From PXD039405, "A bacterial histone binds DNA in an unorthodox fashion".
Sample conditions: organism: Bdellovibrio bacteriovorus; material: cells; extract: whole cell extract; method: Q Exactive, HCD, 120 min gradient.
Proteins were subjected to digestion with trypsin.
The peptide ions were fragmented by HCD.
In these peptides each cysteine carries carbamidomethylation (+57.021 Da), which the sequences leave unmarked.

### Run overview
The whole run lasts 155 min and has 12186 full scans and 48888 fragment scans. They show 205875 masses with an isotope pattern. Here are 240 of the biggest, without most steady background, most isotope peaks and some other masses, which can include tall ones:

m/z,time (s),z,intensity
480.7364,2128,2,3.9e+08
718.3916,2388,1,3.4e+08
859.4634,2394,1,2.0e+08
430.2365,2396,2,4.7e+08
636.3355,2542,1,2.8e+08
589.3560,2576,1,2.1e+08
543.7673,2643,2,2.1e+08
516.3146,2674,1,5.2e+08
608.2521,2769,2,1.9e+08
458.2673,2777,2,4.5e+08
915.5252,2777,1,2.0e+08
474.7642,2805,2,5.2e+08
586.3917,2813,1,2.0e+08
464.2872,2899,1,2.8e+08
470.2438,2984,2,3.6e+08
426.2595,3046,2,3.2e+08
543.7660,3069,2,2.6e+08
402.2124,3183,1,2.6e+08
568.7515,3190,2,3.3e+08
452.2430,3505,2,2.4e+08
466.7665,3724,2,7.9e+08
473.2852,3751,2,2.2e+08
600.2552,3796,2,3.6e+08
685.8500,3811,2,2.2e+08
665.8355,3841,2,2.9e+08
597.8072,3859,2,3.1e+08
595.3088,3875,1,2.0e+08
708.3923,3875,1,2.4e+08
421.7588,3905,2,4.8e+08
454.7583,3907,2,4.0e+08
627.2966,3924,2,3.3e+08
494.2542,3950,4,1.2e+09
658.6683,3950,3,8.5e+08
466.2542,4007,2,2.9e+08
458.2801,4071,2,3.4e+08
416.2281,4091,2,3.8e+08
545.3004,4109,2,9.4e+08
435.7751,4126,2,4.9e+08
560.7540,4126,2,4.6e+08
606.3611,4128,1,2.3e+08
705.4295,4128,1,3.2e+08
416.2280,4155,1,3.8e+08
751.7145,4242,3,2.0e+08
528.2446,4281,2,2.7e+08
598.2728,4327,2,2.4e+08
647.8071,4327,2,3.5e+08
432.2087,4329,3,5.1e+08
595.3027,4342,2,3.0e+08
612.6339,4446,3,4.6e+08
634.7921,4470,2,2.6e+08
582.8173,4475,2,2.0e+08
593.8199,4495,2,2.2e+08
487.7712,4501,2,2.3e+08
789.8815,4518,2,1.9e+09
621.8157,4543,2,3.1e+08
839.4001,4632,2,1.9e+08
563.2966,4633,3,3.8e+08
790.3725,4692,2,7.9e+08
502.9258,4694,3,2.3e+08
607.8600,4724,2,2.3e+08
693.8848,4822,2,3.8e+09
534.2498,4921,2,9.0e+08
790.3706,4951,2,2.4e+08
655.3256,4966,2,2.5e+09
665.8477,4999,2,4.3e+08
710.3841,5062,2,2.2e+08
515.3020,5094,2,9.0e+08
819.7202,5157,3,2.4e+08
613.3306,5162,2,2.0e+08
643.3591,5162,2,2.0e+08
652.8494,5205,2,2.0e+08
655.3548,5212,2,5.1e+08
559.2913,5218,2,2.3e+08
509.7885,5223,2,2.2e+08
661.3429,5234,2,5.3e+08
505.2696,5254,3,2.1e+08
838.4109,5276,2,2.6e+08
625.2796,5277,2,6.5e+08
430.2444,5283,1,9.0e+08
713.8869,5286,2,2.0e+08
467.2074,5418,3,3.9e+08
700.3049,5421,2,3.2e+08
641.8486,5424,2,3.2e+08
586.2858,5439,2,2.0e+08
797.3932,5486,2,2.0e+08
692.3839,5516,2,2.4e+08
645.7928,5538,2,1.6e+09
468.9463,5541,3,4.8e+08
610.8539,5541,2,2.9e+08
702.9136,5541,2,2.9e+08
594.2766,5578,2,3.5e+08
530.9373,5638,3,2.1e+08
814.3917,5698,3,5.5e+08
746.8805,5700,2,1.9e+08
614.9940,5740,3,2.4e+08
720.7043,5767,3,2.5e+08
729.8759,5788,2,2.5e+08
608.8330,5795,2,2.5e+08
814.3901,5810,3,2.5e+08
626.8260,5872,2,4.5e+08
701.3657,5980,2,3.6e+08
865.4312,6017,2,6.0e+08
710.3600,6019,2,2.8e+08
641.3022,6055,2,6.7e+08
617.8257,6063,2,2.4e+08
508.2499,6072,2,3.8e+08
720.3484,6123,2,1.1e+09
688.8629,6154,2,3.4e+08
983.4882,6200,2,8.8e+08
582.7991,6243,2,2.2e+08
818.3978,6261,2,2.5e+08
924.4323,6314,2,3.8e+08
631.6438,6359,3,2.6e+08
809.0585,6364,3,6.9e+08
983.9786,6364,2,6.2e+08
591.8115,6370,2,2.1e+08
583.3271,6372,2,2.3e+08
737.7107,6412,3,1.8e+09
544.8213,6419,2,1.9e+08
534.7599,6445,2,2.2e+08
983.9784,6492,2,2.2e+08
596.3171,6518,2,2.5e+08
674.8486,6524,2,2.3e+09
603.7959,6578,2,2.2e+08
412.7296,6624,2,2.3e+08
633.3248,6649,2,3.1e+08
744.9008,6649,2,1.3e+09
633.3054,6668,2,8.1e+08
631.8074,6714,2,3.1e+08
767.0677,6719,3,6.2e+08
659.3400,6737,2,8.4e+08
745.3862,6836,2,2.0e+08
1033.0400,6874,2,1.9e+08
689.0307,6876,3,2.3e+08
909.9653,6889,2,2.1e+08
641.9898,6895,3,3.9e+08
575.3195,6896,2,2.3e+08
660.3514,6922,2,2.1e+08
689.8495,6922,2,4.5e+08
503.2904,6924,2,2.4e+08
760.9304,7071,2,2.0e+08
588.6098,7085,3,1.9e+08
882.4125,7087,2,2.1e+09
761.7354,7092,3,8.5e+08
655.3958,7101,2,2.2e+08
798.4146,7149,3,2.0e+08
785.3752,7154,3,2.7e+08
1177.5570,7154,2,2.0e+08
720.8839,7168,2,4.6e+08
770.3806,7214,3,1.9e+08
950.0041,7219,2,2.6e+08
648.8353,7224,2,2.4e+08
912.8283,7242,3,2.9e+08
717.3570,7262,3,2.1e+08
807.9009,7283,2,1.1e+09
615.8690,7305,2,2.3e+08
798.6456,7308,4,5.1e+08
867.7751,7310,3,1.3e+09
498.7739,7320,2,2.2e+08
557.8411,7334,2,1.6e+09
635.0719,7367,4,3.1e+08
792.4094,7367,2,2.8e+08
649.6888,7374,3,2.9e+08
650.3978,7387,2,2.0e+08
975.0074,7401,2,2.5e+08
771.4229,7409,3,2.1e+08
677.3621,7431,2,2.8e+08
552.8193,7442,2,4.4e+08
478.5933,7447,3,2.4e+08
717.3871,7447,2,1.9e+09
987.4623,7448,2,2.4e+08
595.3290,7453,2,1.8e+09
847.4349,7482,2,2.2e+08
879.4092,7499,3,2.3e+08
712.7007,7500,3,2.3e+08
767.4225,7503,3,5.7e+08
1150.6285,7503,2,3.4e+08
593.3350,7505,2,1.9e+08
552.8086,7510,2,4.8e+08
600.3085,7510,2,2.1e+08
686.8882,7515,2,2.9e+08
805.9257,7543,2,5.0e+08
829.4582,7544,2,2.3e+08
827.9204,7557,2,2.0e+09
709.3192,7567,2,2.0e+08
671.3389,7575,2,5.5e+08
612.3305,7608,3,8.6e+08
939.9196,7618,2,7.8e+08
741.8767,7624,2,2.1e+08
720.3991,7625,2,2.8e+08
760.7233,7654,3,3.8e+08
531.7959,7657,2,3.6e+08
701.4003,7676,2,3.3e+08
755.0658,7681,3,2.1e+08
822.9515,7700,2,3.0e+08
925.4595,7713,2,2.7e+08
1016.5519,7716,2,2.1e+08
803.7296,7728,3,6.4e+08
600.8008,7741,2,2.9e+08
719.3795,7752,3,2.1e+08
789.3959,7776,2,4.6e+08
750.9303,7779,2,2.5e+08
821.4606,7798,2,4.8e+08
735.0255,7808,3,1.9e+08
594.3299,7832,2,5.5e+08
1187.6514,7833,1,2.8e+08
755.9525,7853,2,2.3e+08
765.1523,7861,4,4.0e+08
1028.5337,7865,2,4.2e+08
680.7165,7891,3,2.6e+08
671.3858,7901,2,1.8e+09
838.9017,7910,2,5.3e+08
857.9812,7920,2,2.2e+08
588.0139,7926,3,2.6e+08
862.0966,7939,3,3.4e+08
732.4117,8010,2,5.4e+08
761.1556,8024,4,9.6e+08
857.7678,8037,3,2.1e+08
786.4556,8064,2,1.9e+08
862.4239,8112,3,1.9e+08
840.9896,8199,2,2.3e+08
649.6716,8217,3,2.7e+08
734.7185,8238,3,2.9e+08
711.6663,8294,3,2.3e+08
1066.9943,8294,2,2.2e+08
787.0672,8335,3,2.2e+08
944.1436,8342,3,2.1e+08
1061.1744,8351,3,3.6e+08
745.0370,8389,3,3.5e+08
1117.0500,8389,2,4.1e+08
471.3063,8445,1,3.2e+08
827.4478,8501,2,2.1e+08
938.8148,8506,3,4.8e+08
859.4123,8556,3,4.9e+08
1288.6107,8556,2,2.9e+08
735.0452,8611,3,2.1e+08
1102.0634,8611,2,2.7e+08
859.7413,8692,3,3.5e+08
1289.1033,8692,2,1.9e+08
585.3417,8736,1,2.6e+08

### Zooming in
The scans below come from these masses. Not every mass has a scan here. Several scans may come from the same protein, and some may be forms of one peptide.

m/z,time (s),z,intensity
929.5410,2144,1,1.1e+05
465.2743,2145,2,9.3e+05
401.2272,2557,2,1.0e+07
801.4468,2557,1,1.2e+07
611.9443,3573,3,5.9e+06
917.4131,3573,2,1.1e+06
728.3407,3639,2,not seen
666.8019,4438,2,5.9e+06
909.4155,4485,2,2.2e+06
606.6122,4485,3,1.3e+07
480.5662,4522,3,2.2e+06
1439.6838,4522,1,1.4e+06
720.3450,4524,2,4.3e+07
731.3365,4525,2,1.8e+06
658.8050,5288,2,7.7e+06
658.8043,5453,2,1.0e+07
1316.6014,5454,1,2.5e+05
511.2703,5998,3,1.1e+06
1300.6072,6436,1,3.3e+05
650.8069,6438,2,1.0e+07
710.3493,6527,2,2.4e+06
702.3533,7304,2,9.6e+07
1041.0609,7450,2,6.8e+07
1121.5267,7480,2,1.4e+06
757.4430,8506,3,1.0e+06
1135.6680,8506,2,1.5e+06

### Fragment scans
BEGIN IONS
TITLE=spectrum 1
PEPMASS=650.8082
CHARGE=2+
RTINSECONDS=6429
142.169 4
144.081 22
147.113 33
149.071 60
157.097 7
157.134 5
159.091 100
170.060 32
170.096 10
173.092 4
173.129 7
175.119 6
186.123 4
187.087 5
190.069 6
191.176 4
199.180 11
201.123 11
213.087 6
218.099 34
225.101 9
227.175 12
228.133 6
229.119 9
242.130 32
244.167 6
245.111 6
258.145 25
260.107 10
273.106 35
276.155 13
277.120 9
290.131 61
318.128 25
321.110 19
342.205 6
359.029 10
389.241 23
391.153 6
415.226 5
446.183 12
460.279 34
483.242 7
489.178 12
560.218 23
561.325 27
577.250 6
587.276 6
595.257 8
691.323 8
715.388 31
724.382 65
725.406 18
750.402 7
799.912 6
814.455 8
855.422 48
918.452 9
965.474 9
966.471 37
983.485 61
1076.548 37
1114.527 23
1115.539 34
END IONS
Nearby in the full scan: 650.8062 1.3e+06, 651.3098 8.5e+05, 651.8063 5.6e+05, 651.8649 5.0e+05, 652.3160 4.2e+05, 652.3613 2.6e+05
Assignment: WMQMYTALEK (confidence 99%)
What each peak is: 147.113 = y1, 159.091 = immonium W, 173.092 = int. TA, 258.145 = y2-H2O, 260.107 = int. MQ, 276.155 = y2, 290.131 = a2, 318.128 = b2, 389.241 = y3, 446.183 = b3, 460.279 = y4, 483.242 = y8-H2O++, 561.325 = y5, 724.382 = y6, 855.422 = y7, 965.474 = y8-H2O, 966.471 = y8-NH3, 983.485 = y8, 1114.527 = y9

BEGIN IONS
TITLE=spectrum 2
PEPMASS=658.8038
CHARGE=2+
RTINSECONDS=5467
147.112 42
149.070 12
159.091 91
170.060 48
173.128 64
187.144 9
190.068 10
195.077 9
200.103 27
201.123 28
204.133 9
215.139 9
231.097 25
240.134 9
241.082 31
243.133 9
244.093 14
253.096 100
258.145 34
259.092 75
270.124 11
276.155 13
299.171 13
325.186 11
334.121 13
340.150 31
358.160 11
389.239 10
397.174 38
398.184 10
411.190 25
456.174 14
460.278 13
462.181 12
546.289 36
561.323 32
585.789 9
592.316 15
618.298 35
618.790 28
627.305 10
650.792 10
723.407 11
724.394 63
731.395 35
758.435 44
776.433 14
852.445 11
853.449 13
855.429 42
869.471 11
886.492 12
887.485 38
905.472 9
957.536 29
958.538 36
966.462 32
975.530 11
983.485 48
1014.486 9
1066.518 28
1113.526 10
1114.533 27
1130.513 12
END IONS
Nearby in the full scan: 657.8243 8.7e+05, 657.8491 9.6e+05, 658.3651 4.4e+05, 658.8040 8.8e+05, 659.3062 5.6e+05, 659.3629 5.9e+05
Relative to scan 1, this peptide measures about 15.99 Da heavier. Shared peaks include scan 1's y1, y2, y3, y4, y5, y6, y7 and y8. Shifted by that mass: scan 1's b2 to 334.121, b3 to 462.181, y9 to 1130.513.
Assignment: WM[Oxidation]QMYTALEK (confidence 99%)
What each peak is: 147.112 = y1, 159.091 = immonium W, 258.145 = y2-H2O, 270.124 = b2-CH4SO, 276.155 = y2, 334.121 = b2, 389.239 = y3, 398.184 = b3-CH4SO, 460.278 = y4, 462.181 = b3, 561.323 = y5, 724.394 = y6, 855.429 = y7, 966.462 = y8-NH3, 983.485 = y8, 1066.518 = y9-CH4SO, 1130.513 = y9
Probably co-isolated: EEVAQVLAQAEK/2 at m/z 657.85, with 259.092 = b2, 358.160 = b3, 546.289 = y5, 758.435 = y7, 886.492 = y8, 957.536 = y9

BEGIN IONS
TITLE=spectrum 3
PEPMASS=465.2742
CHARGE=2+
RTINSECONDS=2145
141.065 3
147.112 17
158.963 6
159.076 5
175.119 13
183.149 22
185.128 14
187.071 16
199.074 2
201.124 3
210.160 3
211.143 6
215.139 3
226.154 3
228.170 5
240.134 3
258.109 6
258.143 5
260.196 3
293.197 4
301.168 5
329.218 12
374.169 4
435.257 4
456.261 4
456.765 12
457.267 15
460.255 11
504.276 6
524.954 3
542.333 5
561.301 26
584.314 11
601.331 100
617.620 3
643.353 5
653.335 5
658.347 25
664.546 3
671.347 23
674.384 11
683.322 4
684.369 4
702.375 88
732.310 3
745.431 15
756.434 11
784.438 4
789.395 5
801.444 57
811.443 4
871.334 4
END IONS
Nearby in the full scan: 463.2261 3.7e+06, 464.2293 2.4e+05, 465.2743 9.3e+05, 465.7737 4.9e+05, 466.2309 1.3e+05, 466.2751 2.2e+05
Assignment: KVTPISER (confidence 99%)
What each peak is: 175.119 = y1, 201.124 = int. VT, 210.160 = b2-H2O, 211.143 = b2-NH3, 228.170 = b2, 301.168 = y5++, 329.218 = b3, 374.169 = y3-NH3, 456.765 = p-NH3++, 504.276 = y4, 601.331 = y5, 684.369 = y6-H2O, 702.375 = y6, 801.444 = y7

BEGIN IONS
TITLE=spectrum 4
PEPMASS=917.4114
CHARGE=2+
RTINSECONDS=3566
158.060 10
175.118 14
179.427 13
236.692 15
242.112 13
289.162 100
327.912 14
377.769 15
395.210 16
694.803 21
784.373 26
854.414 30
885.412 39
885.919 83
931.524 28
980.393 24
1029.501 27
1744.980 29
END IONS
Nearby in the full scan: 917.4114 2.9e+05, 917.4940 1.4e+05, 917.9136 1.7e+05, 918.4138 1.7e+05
Assignment: TTGWSAHIM[Oxidation]EQTADNR (confidence 90%)
What each peak is: 175.118 = y1, 242.112 = b3-H2O, 289.162 = y2, 694.803 = y12++, 854.414 = b8, 885.412 = p-CH4SO++, 885.919 = p-CH4SO++ isotope, 980.393 = y8

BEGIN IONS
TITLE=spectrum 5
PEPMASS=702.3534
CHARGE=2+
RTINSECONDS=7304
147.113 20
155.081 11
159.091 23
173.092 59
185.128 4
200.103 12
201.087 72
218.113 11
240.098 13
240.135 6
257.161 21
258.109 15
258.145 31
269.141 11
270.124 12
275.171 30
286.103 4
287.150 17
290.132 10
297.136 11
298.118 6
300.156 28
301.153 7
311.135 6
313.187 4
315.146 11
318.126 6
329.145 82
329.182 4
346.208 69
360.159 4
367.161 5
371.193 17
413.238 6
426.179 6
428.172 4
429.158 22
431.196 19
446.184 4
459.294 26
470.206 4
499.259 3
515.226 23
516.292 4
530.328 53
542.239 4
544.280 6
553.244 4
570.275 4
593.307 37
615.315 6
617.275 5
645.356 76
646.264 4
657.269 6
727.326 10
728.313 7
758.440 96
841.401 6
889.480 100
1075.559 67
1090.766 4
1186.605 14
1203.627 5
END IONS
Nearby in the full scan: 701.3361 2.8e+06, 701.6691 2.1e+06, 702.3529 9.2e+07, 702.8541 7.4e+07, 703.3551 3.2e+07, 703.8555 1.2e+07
Assignment: AEQWMLDALAQK (confidence 50%) / AEQWMIDALAQK (confidence 50%)
What each peak is, taking the likeliest candidate: 147.113 = y1, 159.091 = immonium W, 173.092 = a2, 185.128 = int. AL, 200.103 = int. AQ, 201.087 = b2, 240.098 = int. EQ-H2O, 257.161 = y2-H2O, 258.109 = int. EQ, 258.145 = y2-NH3, 275.171 = y2, 287.150 = int. QW-CO, 290.132 = int. WM-CO, 300.156 = int. LDA, 301.153 = a3, 311.135 = b3-H2O, 313.187 = int. LAQ, 315.146 = int. QW, 318.126 = int. WM, 329.145 = b3, 329.182 = y3-NH3, 346.208 = y3, 360.159 = int. MLD, 371.193 = int. DALA, 413.238 = int. LDAL, 431.196 = int. MLDA, 446.184 = int. QWM, 459.294 = y4, 515.226 = b4, 530.328 = y5, 593.307 = y10-H2O++, 645.356 = y6, 646.264 = b5, 758.440 = y7, 889.480 = y8, 1075.559 = y9, 1203.627 = y10

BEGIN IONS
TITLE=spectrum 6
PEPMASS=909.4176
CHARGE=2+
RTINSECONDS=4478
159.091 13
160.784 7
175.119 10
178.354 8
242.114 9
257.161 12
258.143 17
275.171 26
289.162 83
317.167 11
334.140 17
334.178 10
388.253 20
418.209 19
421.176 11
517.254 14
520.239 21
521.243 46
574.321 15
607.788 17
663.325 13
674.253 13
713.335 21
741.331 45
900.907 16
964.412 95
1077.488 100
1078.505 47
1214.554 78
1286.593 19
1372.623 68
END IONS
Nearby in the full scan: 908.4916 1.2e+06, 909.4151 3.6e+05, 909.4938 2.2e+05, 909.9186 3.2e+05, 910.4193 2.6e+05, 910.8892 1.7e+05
Against scan 4, the neutral mass is about 15.99 Da lighter. Shared peaks include that scan's y1 and y2. Moved by the same mass: that scan's y8 to 964.412.
Assignment: TTGWSAHIMEQTADNR (confidence 90%)
What each peak is: 159.091 = immonium W, 175.119 = y1, 242.114 = b3-H2O, 289.162 = y2, 607.788 = y10++, 713.335 = a7, 741.331 = b7, 900.907 = p-NH3++, 964.412 = y8, 1077.488 = y9, 1214.554 = y10, 1372.623 = y12

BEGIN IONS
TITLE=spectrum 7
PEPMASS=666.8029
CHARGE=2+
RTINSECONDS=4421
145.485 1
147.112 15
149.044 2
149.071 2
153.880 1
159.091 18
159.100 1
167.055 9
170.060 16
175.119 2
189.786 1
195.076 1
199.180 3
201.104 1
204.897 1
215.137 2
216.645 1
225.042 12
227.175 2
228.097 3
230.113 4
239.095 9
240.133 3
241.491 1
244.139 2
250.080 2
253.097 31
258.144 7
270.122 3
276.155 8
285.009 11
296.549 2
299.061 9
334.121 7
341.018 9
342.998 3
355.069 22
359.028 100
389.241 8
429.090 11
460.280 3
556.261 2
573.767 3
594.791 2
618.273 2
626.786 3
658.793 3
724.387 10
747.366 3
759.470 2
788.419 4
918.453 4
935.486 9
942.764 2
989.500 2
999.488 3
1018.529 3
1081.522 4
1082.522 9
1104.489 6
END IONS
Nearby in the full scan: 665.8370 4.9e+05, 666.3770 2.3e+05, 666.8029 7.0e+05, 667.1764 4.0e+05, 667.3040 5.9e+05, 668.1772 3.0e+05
Against scan 2, the neutral mass is about 16.00 Da heavier. Recurring here: that scan's b2, y1, y2, y3, y4 and y6. Moved by the same mass: scan 2's y8 to 999.488.
Assignment: WM[Oxidation]QM[Oxidation]YTALEK (confidence 99%)
What each peak is: 147.112 = y1, 159.091 = immonium W, 258.144 = y2-H2O, 270.122 = b2-CH4SO, 276.155 = y2, 334.121 = b2, 389.241 = y3, 460.280 = y4, 573.767 = y9++, 724.387 = y6, 935.486 = y8-CH4SO, 999.488 = y8, 1082.522 = y9-CH4SO

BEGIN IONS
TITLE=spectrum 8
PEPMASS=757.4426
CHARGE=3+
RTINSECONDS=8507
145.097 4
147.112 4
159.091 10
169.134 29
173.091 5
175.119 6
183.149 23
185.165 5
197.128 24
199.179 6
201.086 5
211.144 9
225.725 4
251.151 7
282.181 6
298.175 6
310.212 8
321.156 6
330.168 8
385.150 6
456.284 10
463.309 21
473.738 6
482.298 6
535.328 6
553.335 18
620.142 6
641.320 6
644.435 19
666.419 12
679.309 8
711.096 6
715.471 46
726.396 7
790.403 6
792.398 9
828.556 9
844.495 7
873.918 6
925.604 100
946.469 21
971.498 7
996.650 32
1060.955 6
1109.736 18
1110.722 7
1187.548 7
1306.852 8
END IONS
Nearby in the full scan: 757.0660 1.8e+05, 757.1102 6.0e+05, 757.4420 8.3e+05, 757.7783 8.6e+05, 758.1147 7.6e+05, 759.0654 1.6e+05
Assignment: WSELYLATPVIAPIAGTLILK with an M+1 precursor (confidence 90%)
What each peak is: 145.097 = int. AT-CO, 147.112 = y1, 159.091 = immonium W, 169.134 = int. PV-CO, 173.091 = int. AT, 183.149 = int. PI-CO, 197.128 = int. PV, 211.144 = int. PI, 282.181 = int. IAP, 298.175 = int. TPV, 310.212 = int. PVI, 330.168 = int. SEL, 385.150 = b3-H2O, 463.309 = y9++, 553.335 = int. PIAGTL, 644.435 = y6, 679.309 = b5, 715.471 = y7, 792.398 = b6, 828.556 = y8, 925.604 = y9, 946.469 = b8-H2O, 996.650 = y10, 1109.736 = y11

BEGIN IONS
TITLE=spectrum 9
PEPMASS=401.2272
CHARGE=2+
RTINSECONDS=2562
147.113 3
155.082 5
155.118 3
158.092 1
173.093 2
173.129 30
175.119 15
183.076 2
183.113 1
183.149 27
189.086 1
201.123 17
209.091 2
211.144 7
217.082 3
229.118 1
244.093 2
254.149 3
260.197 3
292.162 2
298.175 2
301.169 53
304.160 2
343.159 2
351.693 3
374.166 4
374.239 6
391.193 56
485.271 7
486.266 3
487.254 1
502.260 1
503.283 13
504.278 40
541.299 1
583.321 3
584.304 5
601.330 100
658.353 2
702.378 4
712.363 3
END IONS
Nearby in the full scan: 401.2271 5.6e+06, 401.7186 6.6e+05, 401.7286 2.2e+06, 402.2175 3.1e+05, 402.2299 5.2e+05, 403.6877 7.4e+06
Against scan 3, this peptide measures about 128.09 Da lighter. Recurring here: that scan's y1, y4, y5, y5++ and y6. Shifted by that mass: scan 3's b3 to 201.123 (b2 here).
Assignment: VTPISER (confidence 99%)
What each peak is: 158.092 = y1-NH3, 173.129 = a2, 175.119 = y1, 183.113 = b2-H2O, 183.149 = int. PI-CO, 189.086 = int. SE-CO, 201.123 = b2, 211.144 = int. PI, 217.082 = int. SE, 292.162 = y5-H2O++, 298.175 = b3, 301.169 = y5++, 304.160 = y2, 351.693 = y6++, 374.166 = y3-NH3, 391.193 = y3, 486.266 = y4-H2O, 487.254 = y4-NH3, 504.278 = y4, 583.321 = y5-H2O, 584.304 = y5-NH3, 601.330 = y5, 702.378 = y6

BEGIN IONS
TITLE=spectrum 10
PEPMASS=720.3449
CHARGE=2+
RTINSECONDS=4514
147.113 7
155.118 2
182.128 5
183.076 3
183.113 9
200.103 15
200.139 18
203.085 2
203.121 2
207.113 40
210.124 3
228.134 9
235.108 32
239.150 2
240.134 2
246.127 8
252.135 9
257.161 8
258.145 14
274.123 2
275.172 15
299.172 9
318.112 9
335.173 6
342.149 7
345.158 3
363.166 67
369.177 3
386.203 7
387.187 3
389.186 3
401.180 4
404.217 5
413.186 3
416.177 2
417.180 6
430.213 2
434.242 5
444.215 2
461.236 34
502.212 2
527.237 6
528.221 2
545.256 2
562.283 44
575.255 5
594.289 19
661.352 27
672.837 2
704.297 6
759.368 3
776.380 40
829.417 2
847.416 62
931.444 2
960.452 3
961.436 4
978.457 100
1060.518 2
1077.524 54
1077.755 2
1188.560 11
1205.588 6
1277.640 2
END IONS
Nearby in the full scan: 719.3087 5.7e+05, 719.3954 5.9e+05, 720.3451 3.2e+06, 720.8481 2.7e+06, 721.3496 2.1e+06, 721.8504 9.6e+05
Assignment: YAQVMADVTGEQK (confidence 99%)
What each peak is: 147.113 = y1, 200.103 = int. AQ, 200.139 = int. QV-CO, 203.085 = int. MA, 207.113 = a2, 228.134 = int. QV, 235.108 = b2, 257.161 = y2-H2O, 258.145 = y2-NH3, 275.172 = y2, 299.172 = int. AQV, 318.112 = int. MAD, 335.173 = a3, 345.158 = b3-H2O, 363.166 = b3, 386.203 = y3-H2O, 387.187 = y3-NH3, 404.217 = y3, 416.177 = int. TGEQ, 417.180 = int. VMAD, 430.213 = int. AQVM, 461.236 = y4, 545.256 = y5-NH3, 562.283 = y5, 594.289 = y11-H2O++, 661.352 = y6, 776.380 = y7, 847.416 = y8, 960.452 = y9-H2O, 978.457 = y9, 1077.524 = y10, 1188.560 = y11-NH3, 1205.588 = y11

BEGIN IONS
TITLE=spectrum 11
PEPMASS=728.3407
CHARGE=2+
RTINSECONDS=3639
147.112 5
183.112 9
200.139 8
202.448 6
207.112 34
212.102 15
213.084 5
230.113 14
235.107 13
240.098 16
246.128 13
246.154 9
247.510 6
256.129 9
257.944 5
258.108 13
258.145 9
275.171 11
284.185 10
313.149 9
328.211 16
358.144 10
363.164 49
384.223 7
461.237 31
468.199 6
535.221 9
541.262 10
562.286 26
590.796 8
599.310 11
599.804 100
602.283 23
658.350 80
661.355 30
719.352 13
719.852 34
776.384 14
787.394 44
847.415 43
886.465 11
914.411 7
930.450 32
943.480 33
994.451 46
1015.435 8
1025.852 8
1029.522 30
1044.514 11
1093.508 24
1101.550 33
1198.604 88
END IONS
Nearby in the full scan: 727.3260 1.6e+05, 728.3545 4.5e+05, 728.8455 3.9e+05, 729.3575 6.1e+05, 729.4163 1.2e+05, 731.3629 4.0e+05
Compared with scan 10, this peptide measures about 15.99 Da heavier. Shared peaks include scan 10's b3, y1, y2, y4, y5, y6, y7 and y8. Moved by the same mass: that scan's y9 to 994.451, y10 to 1093.508.
Assignment: YAQVM[Oxidation]ADVTGEQK (confidence 99%)
What each peak is: 147.112 = y1, 207.112 = a2, 235.107 = b2, 258.145 = y2-NH3, 275.171 = y2, 363.164 = b3, 461.237 = y4, 562.286 = y5, 602.283 = y11-H2O++, 661.355 = y6, 776.384 = y7, 847.415 = y8, 930.450 = y9-CH4SO, 994.451 = y9, 1029.522 = y10-CH4SO, 1093.508 = y10
Probably co-isolated: QEPGTGVEPTEVGR/2 at m/z 728.36, with 258.108 = b2, 658.350 = y6, 787.394 = y7, 886.465 = y8, 943.480 = y9, 1101.550 = y11, 1198.604 = y12

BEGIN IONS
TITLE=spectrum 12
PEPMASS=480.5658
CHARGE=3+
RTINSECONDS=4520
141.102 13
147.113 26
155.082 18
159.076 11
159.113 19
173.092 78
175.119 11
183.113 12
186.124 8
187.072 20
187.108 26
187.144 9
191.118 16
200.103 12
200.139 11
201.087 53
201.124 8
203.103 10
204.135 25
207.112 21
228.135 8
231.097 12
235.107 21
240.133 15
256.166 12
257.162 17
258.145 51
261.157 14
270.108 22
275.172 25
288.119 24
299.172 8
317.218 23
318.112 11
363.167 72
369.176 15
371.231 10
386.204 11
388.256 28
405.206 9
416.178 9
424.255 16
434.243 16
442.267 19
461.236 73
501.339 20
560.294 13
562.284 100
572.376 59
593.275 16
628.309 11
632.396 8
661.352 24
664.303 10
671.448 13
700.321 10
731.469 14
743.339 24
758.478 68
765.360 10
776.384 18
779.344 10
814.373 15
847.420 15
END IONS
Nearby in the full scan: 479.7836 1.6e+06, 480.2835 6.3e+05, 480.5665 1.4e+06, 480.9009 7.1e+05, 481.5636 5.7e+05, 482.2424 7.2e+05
Same neutral mass as scan 10, at another charge and at about the same time. Shared peaks include that scan's b3, y1, y2, y4, y5, y6, y7 and y8.
Assignment: YAQVMADVTGEQK (confidence 99%)
What each peak is: 147.113 = y1, 207.112 = a2, 235.107 = b2, 257.162 = y2-H2O, 258.145 = y2-NH3, 275.172 = y2, 299.172 = int. AQV, 318.112 = int. MAD, 363.167 = b3, 386.204 = y3-H2O, 416.178 = int. TGEQ, 461.236 = y4, 562.284 = y5, 593.275 = b5, 661.352 = y6, 776.384 = y7, 779.344 = b7, 847.420 = y8
Probably co-isolated: AESVALALGK/2 at m/z 479.78, with 201.087 = b2, 204.135 = y2, 288.119 = b3, 317.218 = y3, 388.256 = y4, 501.339 = y5, 572.376 = y6, 671.448 = y7, 758.478 = y8

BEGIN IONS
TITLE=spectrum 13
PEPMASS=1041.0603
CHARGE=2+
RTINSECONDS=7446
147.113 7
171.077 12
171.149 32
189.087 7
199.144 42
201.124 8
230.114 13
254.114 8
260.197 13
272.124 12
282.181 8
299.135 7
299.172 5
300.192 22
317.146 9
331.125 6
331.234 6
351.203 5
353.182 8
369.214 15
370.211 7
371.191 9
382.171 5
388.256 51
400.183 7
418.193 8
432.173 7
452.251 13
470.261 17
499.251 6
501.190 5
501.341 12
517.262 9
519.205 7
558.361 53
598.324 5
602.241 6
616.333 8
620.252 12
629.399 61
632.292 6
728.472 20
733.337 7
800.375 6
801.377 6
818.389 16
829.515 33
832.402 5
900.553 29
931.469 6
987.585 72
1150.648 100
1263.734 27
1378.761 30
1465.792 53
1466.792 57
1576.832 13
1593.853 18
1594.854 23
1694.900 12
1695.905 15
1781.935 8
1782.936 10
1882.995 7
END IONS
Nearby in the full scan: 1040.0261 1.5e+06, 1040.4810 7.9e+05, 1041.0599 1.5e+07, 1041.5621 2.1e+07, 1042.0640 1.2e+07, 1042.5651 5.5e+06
Assignment: VVTSTQSDIYSATVAGIGALK (confidence 50%) / VVTSTQSDLYSATVAGIGALK (confidence 50%)
What each peak is, taking the likeliest candidate: 147.113 = y1, 171.077 = int. TS-H2O, 171.149 = a2, 189.087 = int. TS, 199.144 = b2, 201.124 = int. VT, 230.114 = int. TQ, 260.197 = y2, 282.181 = b3-H2O, 299.135 = int. STQ-H2O, 299.172 = int. AGIG, 300.192 = b3, 317.146 = int. STQ, 331.125 = int. QSD, 331.234 = y3, 369.214 = b4-H2O, 388.256 = y4, 418.193 = int. TSTQ, 432.173 = int. TQSD, 470.261 = b5-H2O, 501.341 = y5, 558.361 = y6, 598.324 = b6-H2O, 616.333 = b6, 629.399 = y7, 728.472 = y8, 800.375 = b8-H2O, 801.377 = b8-H2O isotope, 818.389 = b8, 829.515 = y9, 900.553 = y10, 931.469 = b9, 987.585 = y11, 1150.648 = y12, 1263.734 = y13, 1378.761 = y14, 1465.792 = y15, 1466.792 = y15 isotope, 1576.832 = y16-NH3, 1593.853 = y16, 1594.854 = y16 isotope, 1694.900 = y17, 1695.905 = y17 isotope, 1781.935 = y18, 1782.936 = y18 isotope, 1882.995 = y19

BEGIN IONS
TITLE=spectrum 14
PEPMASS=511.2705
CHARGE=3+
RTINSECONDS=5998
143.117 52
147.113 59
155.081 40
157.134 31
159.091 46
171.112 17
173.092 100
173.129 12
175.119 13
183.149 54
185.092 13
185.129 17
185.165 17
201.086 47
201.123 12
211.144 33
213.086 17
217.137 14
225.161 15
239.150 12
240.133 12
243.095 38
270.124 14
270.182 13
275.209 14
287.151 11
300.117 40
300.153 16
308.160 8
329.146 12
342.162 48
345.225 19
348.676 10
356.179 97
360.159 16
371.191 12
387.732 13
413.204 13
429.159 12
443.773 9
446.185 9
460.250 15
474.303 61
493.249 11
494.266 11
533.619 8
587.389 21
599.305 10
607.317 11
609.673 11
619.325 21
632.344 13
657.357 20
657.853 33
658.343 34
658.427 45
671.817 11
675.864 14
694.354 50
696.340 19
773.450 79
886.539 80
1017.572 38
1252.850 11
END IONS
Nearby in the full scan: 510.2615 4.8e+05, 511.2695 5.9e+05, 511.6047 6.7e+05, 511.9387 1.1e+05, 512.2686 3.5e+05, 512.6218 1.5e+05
Assignment: AEQWMLDALAQKK (confidence 50%) / AEQWMIDALAQKK (confidence 50%)
What each peak is, taking the likeliest candidate: 147.113 = y1, 159.091 = immonium W, 173.092 = a2, 201.086 = b2, 275.209 = y2, 300.153 = int. LDA, 329.146 = b3, 360.159 = int. MLD, 371.191 = int. DALA, 443.773 = y8++, 446.185 = int. QWM, 474.303 = y4, 587.389 = y5, 657.357 = y11-H2O++, 657.853 = y11-NH3++, 658.427 = y6, 773.450 = y7, 886.539 = y8, 1017.572 = y9

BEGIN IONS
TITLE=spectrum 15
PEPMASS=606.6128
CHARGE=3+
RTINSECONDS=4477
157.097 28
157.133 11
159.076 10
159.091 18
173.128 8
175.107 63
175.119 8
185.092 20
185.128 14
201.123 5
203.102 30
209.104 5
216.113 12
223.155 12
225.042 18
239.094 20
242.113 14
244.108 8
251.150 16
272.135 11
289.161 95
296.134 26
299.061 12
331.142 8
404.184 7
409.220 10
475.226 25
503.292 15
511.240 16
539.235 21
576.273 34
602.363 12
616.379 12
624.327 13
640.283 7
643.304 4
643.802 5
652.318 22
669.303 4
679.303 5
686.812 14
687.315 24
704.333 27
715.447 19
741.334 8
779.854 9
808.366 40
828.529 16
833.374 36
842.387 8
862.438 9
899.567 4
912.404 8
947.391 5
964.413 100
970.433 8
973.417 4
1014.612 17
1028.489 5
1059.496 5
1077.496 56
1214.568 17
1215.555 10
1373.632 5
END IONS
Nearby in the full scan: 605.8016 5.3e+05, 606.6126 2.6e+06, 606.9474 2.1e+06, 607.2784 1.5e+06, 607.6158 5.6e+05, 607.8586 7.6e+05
The same neutral mass as scan 6, at another charge and at about the same time. The peaks in common include that scan's b7, y1, y2, y8, y9 and y10.
Assignment: TTGWSAHIMEQTADNR (confidence 99%)
What each peak is: 159.076 = int. TG, 159.091 = immonium W, 175.107 = a2, 175.119 = y1, 185.092 = b2-H2O, 203.102 = b2, 209.104 = int. AH, 216.113 = int. GW-CO, 223.155 = int. HI-CO, 242.113 = b3-H2O, 244.108 = int. GW, 251.150 = int. HI, 272.135 = y2-NH3, 289.161 = y2, 296.134 = int. SAH, 331.142 = int. GWS, 404.184 = y3, 409.220 = int. SAHI, 475.226 = y4, 576.273 = y5, 643.304 = y11++, 643.802 = y11++ isotope, 686.812 = y12++, 704.333 = y6, 741.334 = b7, 779.854 = y13++, 808.366 = y14++, 833.374 = y7, 947.391 = y8-NH3, 964.413 = y8, 1059.496 = y9-H2O, 1077.496 = y9, 1214.568 = y10

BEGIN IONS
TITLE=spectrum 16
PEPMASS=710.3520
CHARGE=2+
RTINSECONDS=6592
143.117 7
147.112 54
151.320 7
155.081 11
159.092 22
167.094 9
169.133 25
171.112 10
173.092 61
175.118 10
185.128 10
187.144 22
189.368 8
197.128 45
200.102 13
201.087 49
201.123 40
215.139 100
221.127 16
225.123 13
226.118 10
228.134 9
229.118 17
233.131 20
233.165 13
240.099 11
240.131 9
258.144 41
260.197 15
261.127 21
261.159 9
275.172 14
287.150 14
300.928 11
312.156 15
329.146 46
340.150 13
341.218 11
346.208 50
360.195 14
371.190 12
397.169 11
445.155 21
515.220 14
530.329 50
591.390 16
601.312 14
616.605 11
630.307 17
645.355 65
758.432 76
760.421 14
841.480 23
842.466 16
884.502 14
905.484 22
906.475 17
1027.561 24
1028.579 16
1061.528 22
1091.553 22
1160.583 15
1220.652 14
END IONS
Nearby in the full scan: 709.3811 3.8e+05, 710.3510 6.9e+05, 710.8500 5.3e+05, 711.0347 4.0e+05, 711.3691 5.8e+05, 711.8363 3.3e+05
Assignment: AEQWM[Oxidation]LDALAQK (confidence 50%) / AEQWM[Oxidation]IDALAQK (confidence 50%)
What each peak is, taking the likeliest candidate: 147.112 = y1, 159.092 = immonium W, 173.092 = a2, 185.128 = int. AL, 200.102 = int. AQ, 201.087 = b2, 201.123 = int. LD-CO, 229.118 = int. LD, 233.131 = int. M[Oxidation]L-CO, 258.144 = y2-NH3, 261.127 = int. M[Oxidation]L, 275.172 = y2, 329.146 = b3, 346.208 = y3, 371.190 = int. DALA, 515.220 = b4, 530.329 = y5, 645.355 = y6, 758.432 = y7, 841.480 = y8-CH4SO, 905.484 = y8, 1027.561 = y9-CH4SO, 1091.553 = y9

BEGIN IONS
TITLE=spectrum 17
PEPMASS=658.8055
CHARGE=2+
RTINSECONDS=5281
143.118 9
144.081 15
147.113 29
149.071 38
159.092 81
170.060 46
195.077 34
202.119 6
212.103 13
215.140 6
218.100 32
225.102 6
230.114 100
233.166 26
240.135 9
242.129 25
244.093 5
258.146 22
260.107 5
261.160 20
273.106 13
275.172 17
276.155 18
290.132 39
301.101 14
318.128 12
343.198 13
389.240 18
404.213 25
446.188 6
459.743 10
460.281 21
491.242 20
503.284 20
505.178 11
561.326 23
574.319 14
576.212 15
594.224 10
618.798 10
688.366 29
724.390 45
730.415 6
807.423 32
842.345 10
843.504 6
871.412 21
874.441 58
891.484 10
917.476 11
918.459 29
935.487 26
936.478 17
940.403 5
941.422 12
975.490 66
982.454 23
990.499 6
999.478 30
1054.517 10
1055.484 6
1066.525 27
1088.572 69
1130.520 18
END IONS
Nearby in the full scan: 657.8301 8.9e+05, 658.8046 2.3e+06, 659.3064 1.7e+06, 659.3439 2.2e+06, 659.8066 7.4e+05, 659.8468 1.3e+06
Same precursor as scan 2, but 3 min earlier. A modification may sit on another residue here, which would move the fragments between the two sites. Recurring here: scan 2's y1, y2, y3, y4, y5, y6 and y9.
Assignment: WMQM[Oxidation]YTALEK (confidence 99%)
What each peak is: 147.113 = y1, 159.092 = immonium W, 258.146 = y2-H2O, 276.155 = y2, 290.132 = a2, 318.128 = b2, 389.240 = y3, 446.188 = b3, 460.281 = y4, 491.242 = y8-H2O++, 561.326 = y5, 724.390 = y6, 807.423 = y7-CH4SO, 871.412 = y7, 935.487 = y8-CH4SO, 982.454 = y8-NH3, 999.478 = y8, 1066.525 = y9-CH4SO, 1130.520 = y9

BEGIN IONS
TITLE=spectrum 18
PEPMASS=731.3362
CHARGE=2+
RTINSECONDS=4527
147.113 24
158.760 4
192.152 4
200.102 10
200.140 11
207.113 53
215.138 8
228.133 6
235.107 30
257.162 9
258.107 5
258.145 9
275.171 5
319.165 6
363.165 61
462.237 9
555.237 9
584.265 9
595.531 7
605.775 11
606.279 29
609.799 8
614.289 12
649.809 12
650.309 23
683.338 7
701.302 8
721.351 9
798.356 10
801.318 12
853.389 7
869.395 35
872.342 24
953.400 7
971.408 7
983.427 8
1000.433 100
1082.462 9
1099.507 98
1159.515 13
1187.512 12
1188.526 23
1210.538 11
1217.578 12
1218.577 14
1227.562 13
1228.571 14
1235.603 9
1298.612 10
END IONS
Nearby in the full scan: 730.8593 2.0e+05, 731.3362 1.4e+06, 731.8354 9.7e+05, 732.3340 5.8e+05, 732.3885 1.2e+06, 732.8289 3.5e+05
Against scan 12, the neutral mass is about 21.98 Da heavier. The peaks in common include scan 12's b2, b3, y1 and y2. Moved by the same mass: scan 12's y5 to 584.265, y6 to 683.338, y7 to 798.356, y8 to 869.395.
Assignment: YAQVMADVTGEQK with a sodium ion in place of a proton (+21.982 Da); the site is not settled (confidence 90%)
What each peak is: 147.113 = y1, 200.102 = int. AQ, 200.140 = int. QV-CO, 207.113 = a2, 228.133 = int. QV, 235.107 = b2, 257.162 = y2-H2O, 258.145 = y2-NH3, 275.171 = y2, 363.165 = b3, 462.237 = b4, 584.265 = y5, 605.775 = y11-NH3++, 614.289 = y11++, 649.809 = y12++, 683.338 = y6, 798.356 = y7, 869.395 = y8, 983.427 = y9-NH3, 1000.433 = y9, 1082.462 = y10-NH3, 1099.507 = y10, 1187.512 = b11, 1210.538 = y11-NH3, 1227.562 = y11, 1228.571 = y11 isotope, 1298.612 = y12

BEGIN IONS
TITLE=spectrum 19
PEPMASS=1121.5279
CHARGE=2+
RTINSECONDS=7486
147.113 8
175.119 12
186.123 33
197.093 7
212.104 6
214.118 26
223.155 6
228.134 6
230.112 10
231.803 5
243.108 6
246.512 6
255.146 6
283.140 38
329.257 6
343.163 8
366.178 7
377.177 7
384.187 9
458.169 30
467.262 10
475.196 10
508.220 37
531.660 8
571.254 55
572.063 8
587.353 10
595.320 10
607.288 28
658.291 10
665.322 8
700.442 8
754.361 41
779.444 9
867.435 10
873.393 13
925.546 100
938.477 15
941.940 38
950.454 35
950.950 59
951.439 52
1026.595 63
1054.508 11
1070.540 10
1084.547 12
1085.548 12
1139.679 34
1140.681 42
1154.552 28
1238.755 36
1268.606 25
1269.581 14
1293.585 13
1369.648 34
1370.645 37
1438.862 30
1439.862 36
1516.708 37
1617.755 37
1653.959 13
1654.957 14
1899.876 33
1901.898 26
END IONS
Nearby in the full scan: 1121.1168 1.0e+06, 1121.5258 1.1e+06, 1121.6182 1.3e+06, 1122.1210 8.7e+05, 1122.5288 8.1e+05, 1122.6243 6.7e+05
Assignment: NVEPGQTFTNTDAIFVMSDR (confidence 99%)
What each peak is: 175.119 = y1, 186.123 = a2, 197.093 = b2-NH3, 214.118 = b2, 283.140 = int. PGQ, 343.163 = b3, 377.177 = y3, 384.187 = int. PGQT, 508.220 = y4, 607.288 = y5, 754.361 = y6, 867.435 = y7, 873.393 = b8, 938.477 = y8, 941.940 = y17-NH3++, 950.454 = y17++, 950.950 = y17++ isotope, 1154.552 = y10, 1268.606 = y11, 1369.648 = y12, 1370.645 = y12 isotope, 1516.708 = y13, 1617.755 = y14, 1899.876 = y17
Probably co-isolated: QTMNLSQSLVITPQLQQAIK/2 at m/z 1121.12, with 147.113 = y1, 230.112 = b2, 475.196 = b4, 587.353 = y5, 925.546 = y8, 1026.595 = y9, 1139.679 = y10, 1238.755 = y11, 1438.862 = y13, 1653.959 = y15

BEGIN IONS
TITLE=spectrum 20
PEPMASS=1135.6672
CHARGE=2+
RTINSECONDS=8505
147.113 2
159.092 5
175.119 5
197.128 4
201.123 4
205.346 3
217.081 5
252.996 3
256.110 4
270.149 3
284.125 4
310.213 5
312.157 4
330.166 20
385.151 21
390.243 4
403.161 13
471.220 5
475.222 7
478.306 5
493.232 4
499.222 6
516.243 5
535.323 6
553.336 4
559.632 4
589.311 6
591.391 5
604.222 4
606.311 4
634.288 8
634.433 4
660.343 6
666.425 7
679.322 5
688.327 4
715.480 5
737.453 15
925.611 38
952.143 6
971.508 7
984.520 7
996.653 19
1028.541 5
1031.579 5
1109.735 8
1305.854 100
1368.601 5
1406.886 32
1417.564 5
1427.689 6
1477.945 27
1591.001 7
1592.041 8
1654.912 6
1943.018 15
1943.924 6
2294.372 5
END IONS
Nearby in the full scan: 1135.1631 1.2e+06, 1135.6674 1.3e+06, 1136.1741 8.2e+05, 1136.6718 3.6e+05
Assignment: WSELYLATPVIAPIAGTLILK with an M+1 precursor (confidence 99%)
What each peak is: 147.113 = y1, 159.092 = immonium W, 197.128 = int. PV, 217.081 = int. SE, 256.110 = b2-H2O, 310.213 = int. PVI, 312.157 = int. SEL-H2O, 330.166 = int. SEL, 385.151 = b3-H2O, 403.161 = b3, 478.306 = int. PVIAP, 493.232 = int. SELY, 516.243 = b4, 553.336 = int. PIAGTL, 591.391 = int. PVIAPI, 715.480 = y7, 925.611 = y9, 996.653 = y10, 1109.735 = y11, 1305.854 = y13, 1406.886 = y14, 1477.945 = y15, 1591.001 = y16

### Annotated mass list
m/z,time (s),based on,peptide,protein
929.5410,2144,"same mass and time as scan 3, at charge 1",KVTPISER,cit
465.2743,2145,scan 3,KVTPISER,cit
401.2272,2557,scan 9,VTPISER,cit
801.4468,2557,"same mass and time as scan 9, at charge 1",VTPISER,cit
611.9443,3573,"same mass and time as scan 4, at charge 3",TTGWSAHIM[Oxidation]EQTADNR,cit
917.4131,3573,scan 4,TTGWSAHIM[Oxidation]EQTADNR,cit
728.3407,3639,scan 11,YAQVM[Oxidation]ADVTGEQK,cit
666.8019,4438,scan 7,WM[Oxidation]QM[Oxidation]YTALEK,cit
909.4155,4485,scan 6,TTGWSAHIMEQTADNR,cit
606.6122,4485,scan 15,TTGWSAHIMEQTADNR,cit
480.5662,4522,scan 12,YAQVMADVTGEQK,cit
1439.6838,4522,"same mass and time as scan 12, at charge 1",YAQVMADVTGEQK,cit
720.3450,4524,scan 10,YAQVMADVTGEQK,cit
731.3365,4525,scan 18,YAQVMADVTGEQK + a sodium ion in place of a proton (+21.982 Da) (site open),cit
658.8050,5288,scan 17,WMQM[Oxidation]YTALEK,cit
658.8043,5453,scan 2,WM[Oxidation]QMYTALEK,cit
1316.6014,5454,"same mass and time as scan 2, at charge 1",WM[Oxidation]QMYTALEK,cit
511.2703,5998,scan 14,AEQWMLDALAQKK (I or L uncertain),cit
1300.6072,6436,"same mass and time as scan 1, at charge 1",WMQMYTALEK,cit
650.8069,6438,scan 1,WMQMYTALEK,cit
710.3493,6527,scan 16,AEQWM[Oxidation]LDALAQK (I or L uncertain),cit
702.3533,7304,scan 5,AEQWMLDALAQK (I or L uncertain),cit
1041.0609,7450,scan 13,VVTSTQSDIYSATVAGIGALK (I or L uncertain),cit
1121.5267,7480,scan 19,NVEPGQTFTNTDAIFVMSDR,Probable macrolide-specific efflux protein (Q6MPY0)
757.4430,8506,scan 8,WSELYLATPVIAPIAGTLILK with an M+1 precursor,Probable macrolide-specific efflux protein (Q6MPY0)
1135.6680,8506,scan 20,WSELYLATPVIAPIAGTLILK with an M+1 precursor,Probable macrolide-specific efflux protein (Q6MPY0)

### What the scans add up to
- Scans 1, 2, 3, 4, 5, 6, 7, 9, 10, 11, 12, 13, 14, 15, 16, 17 and 18: 8 peptides of Citrate synthase (cit, Q6MK98). These scans cover residues 210-230, 254-266, 289-311, 350-365 and 380-387 of its 388 residues.
- Scans 8, 19 and 20: 2 peptides of Probable macrolide-specific efflux protein (Bd0708, Q6MPY0). These scans cover residues 115-155 of its 321 residues.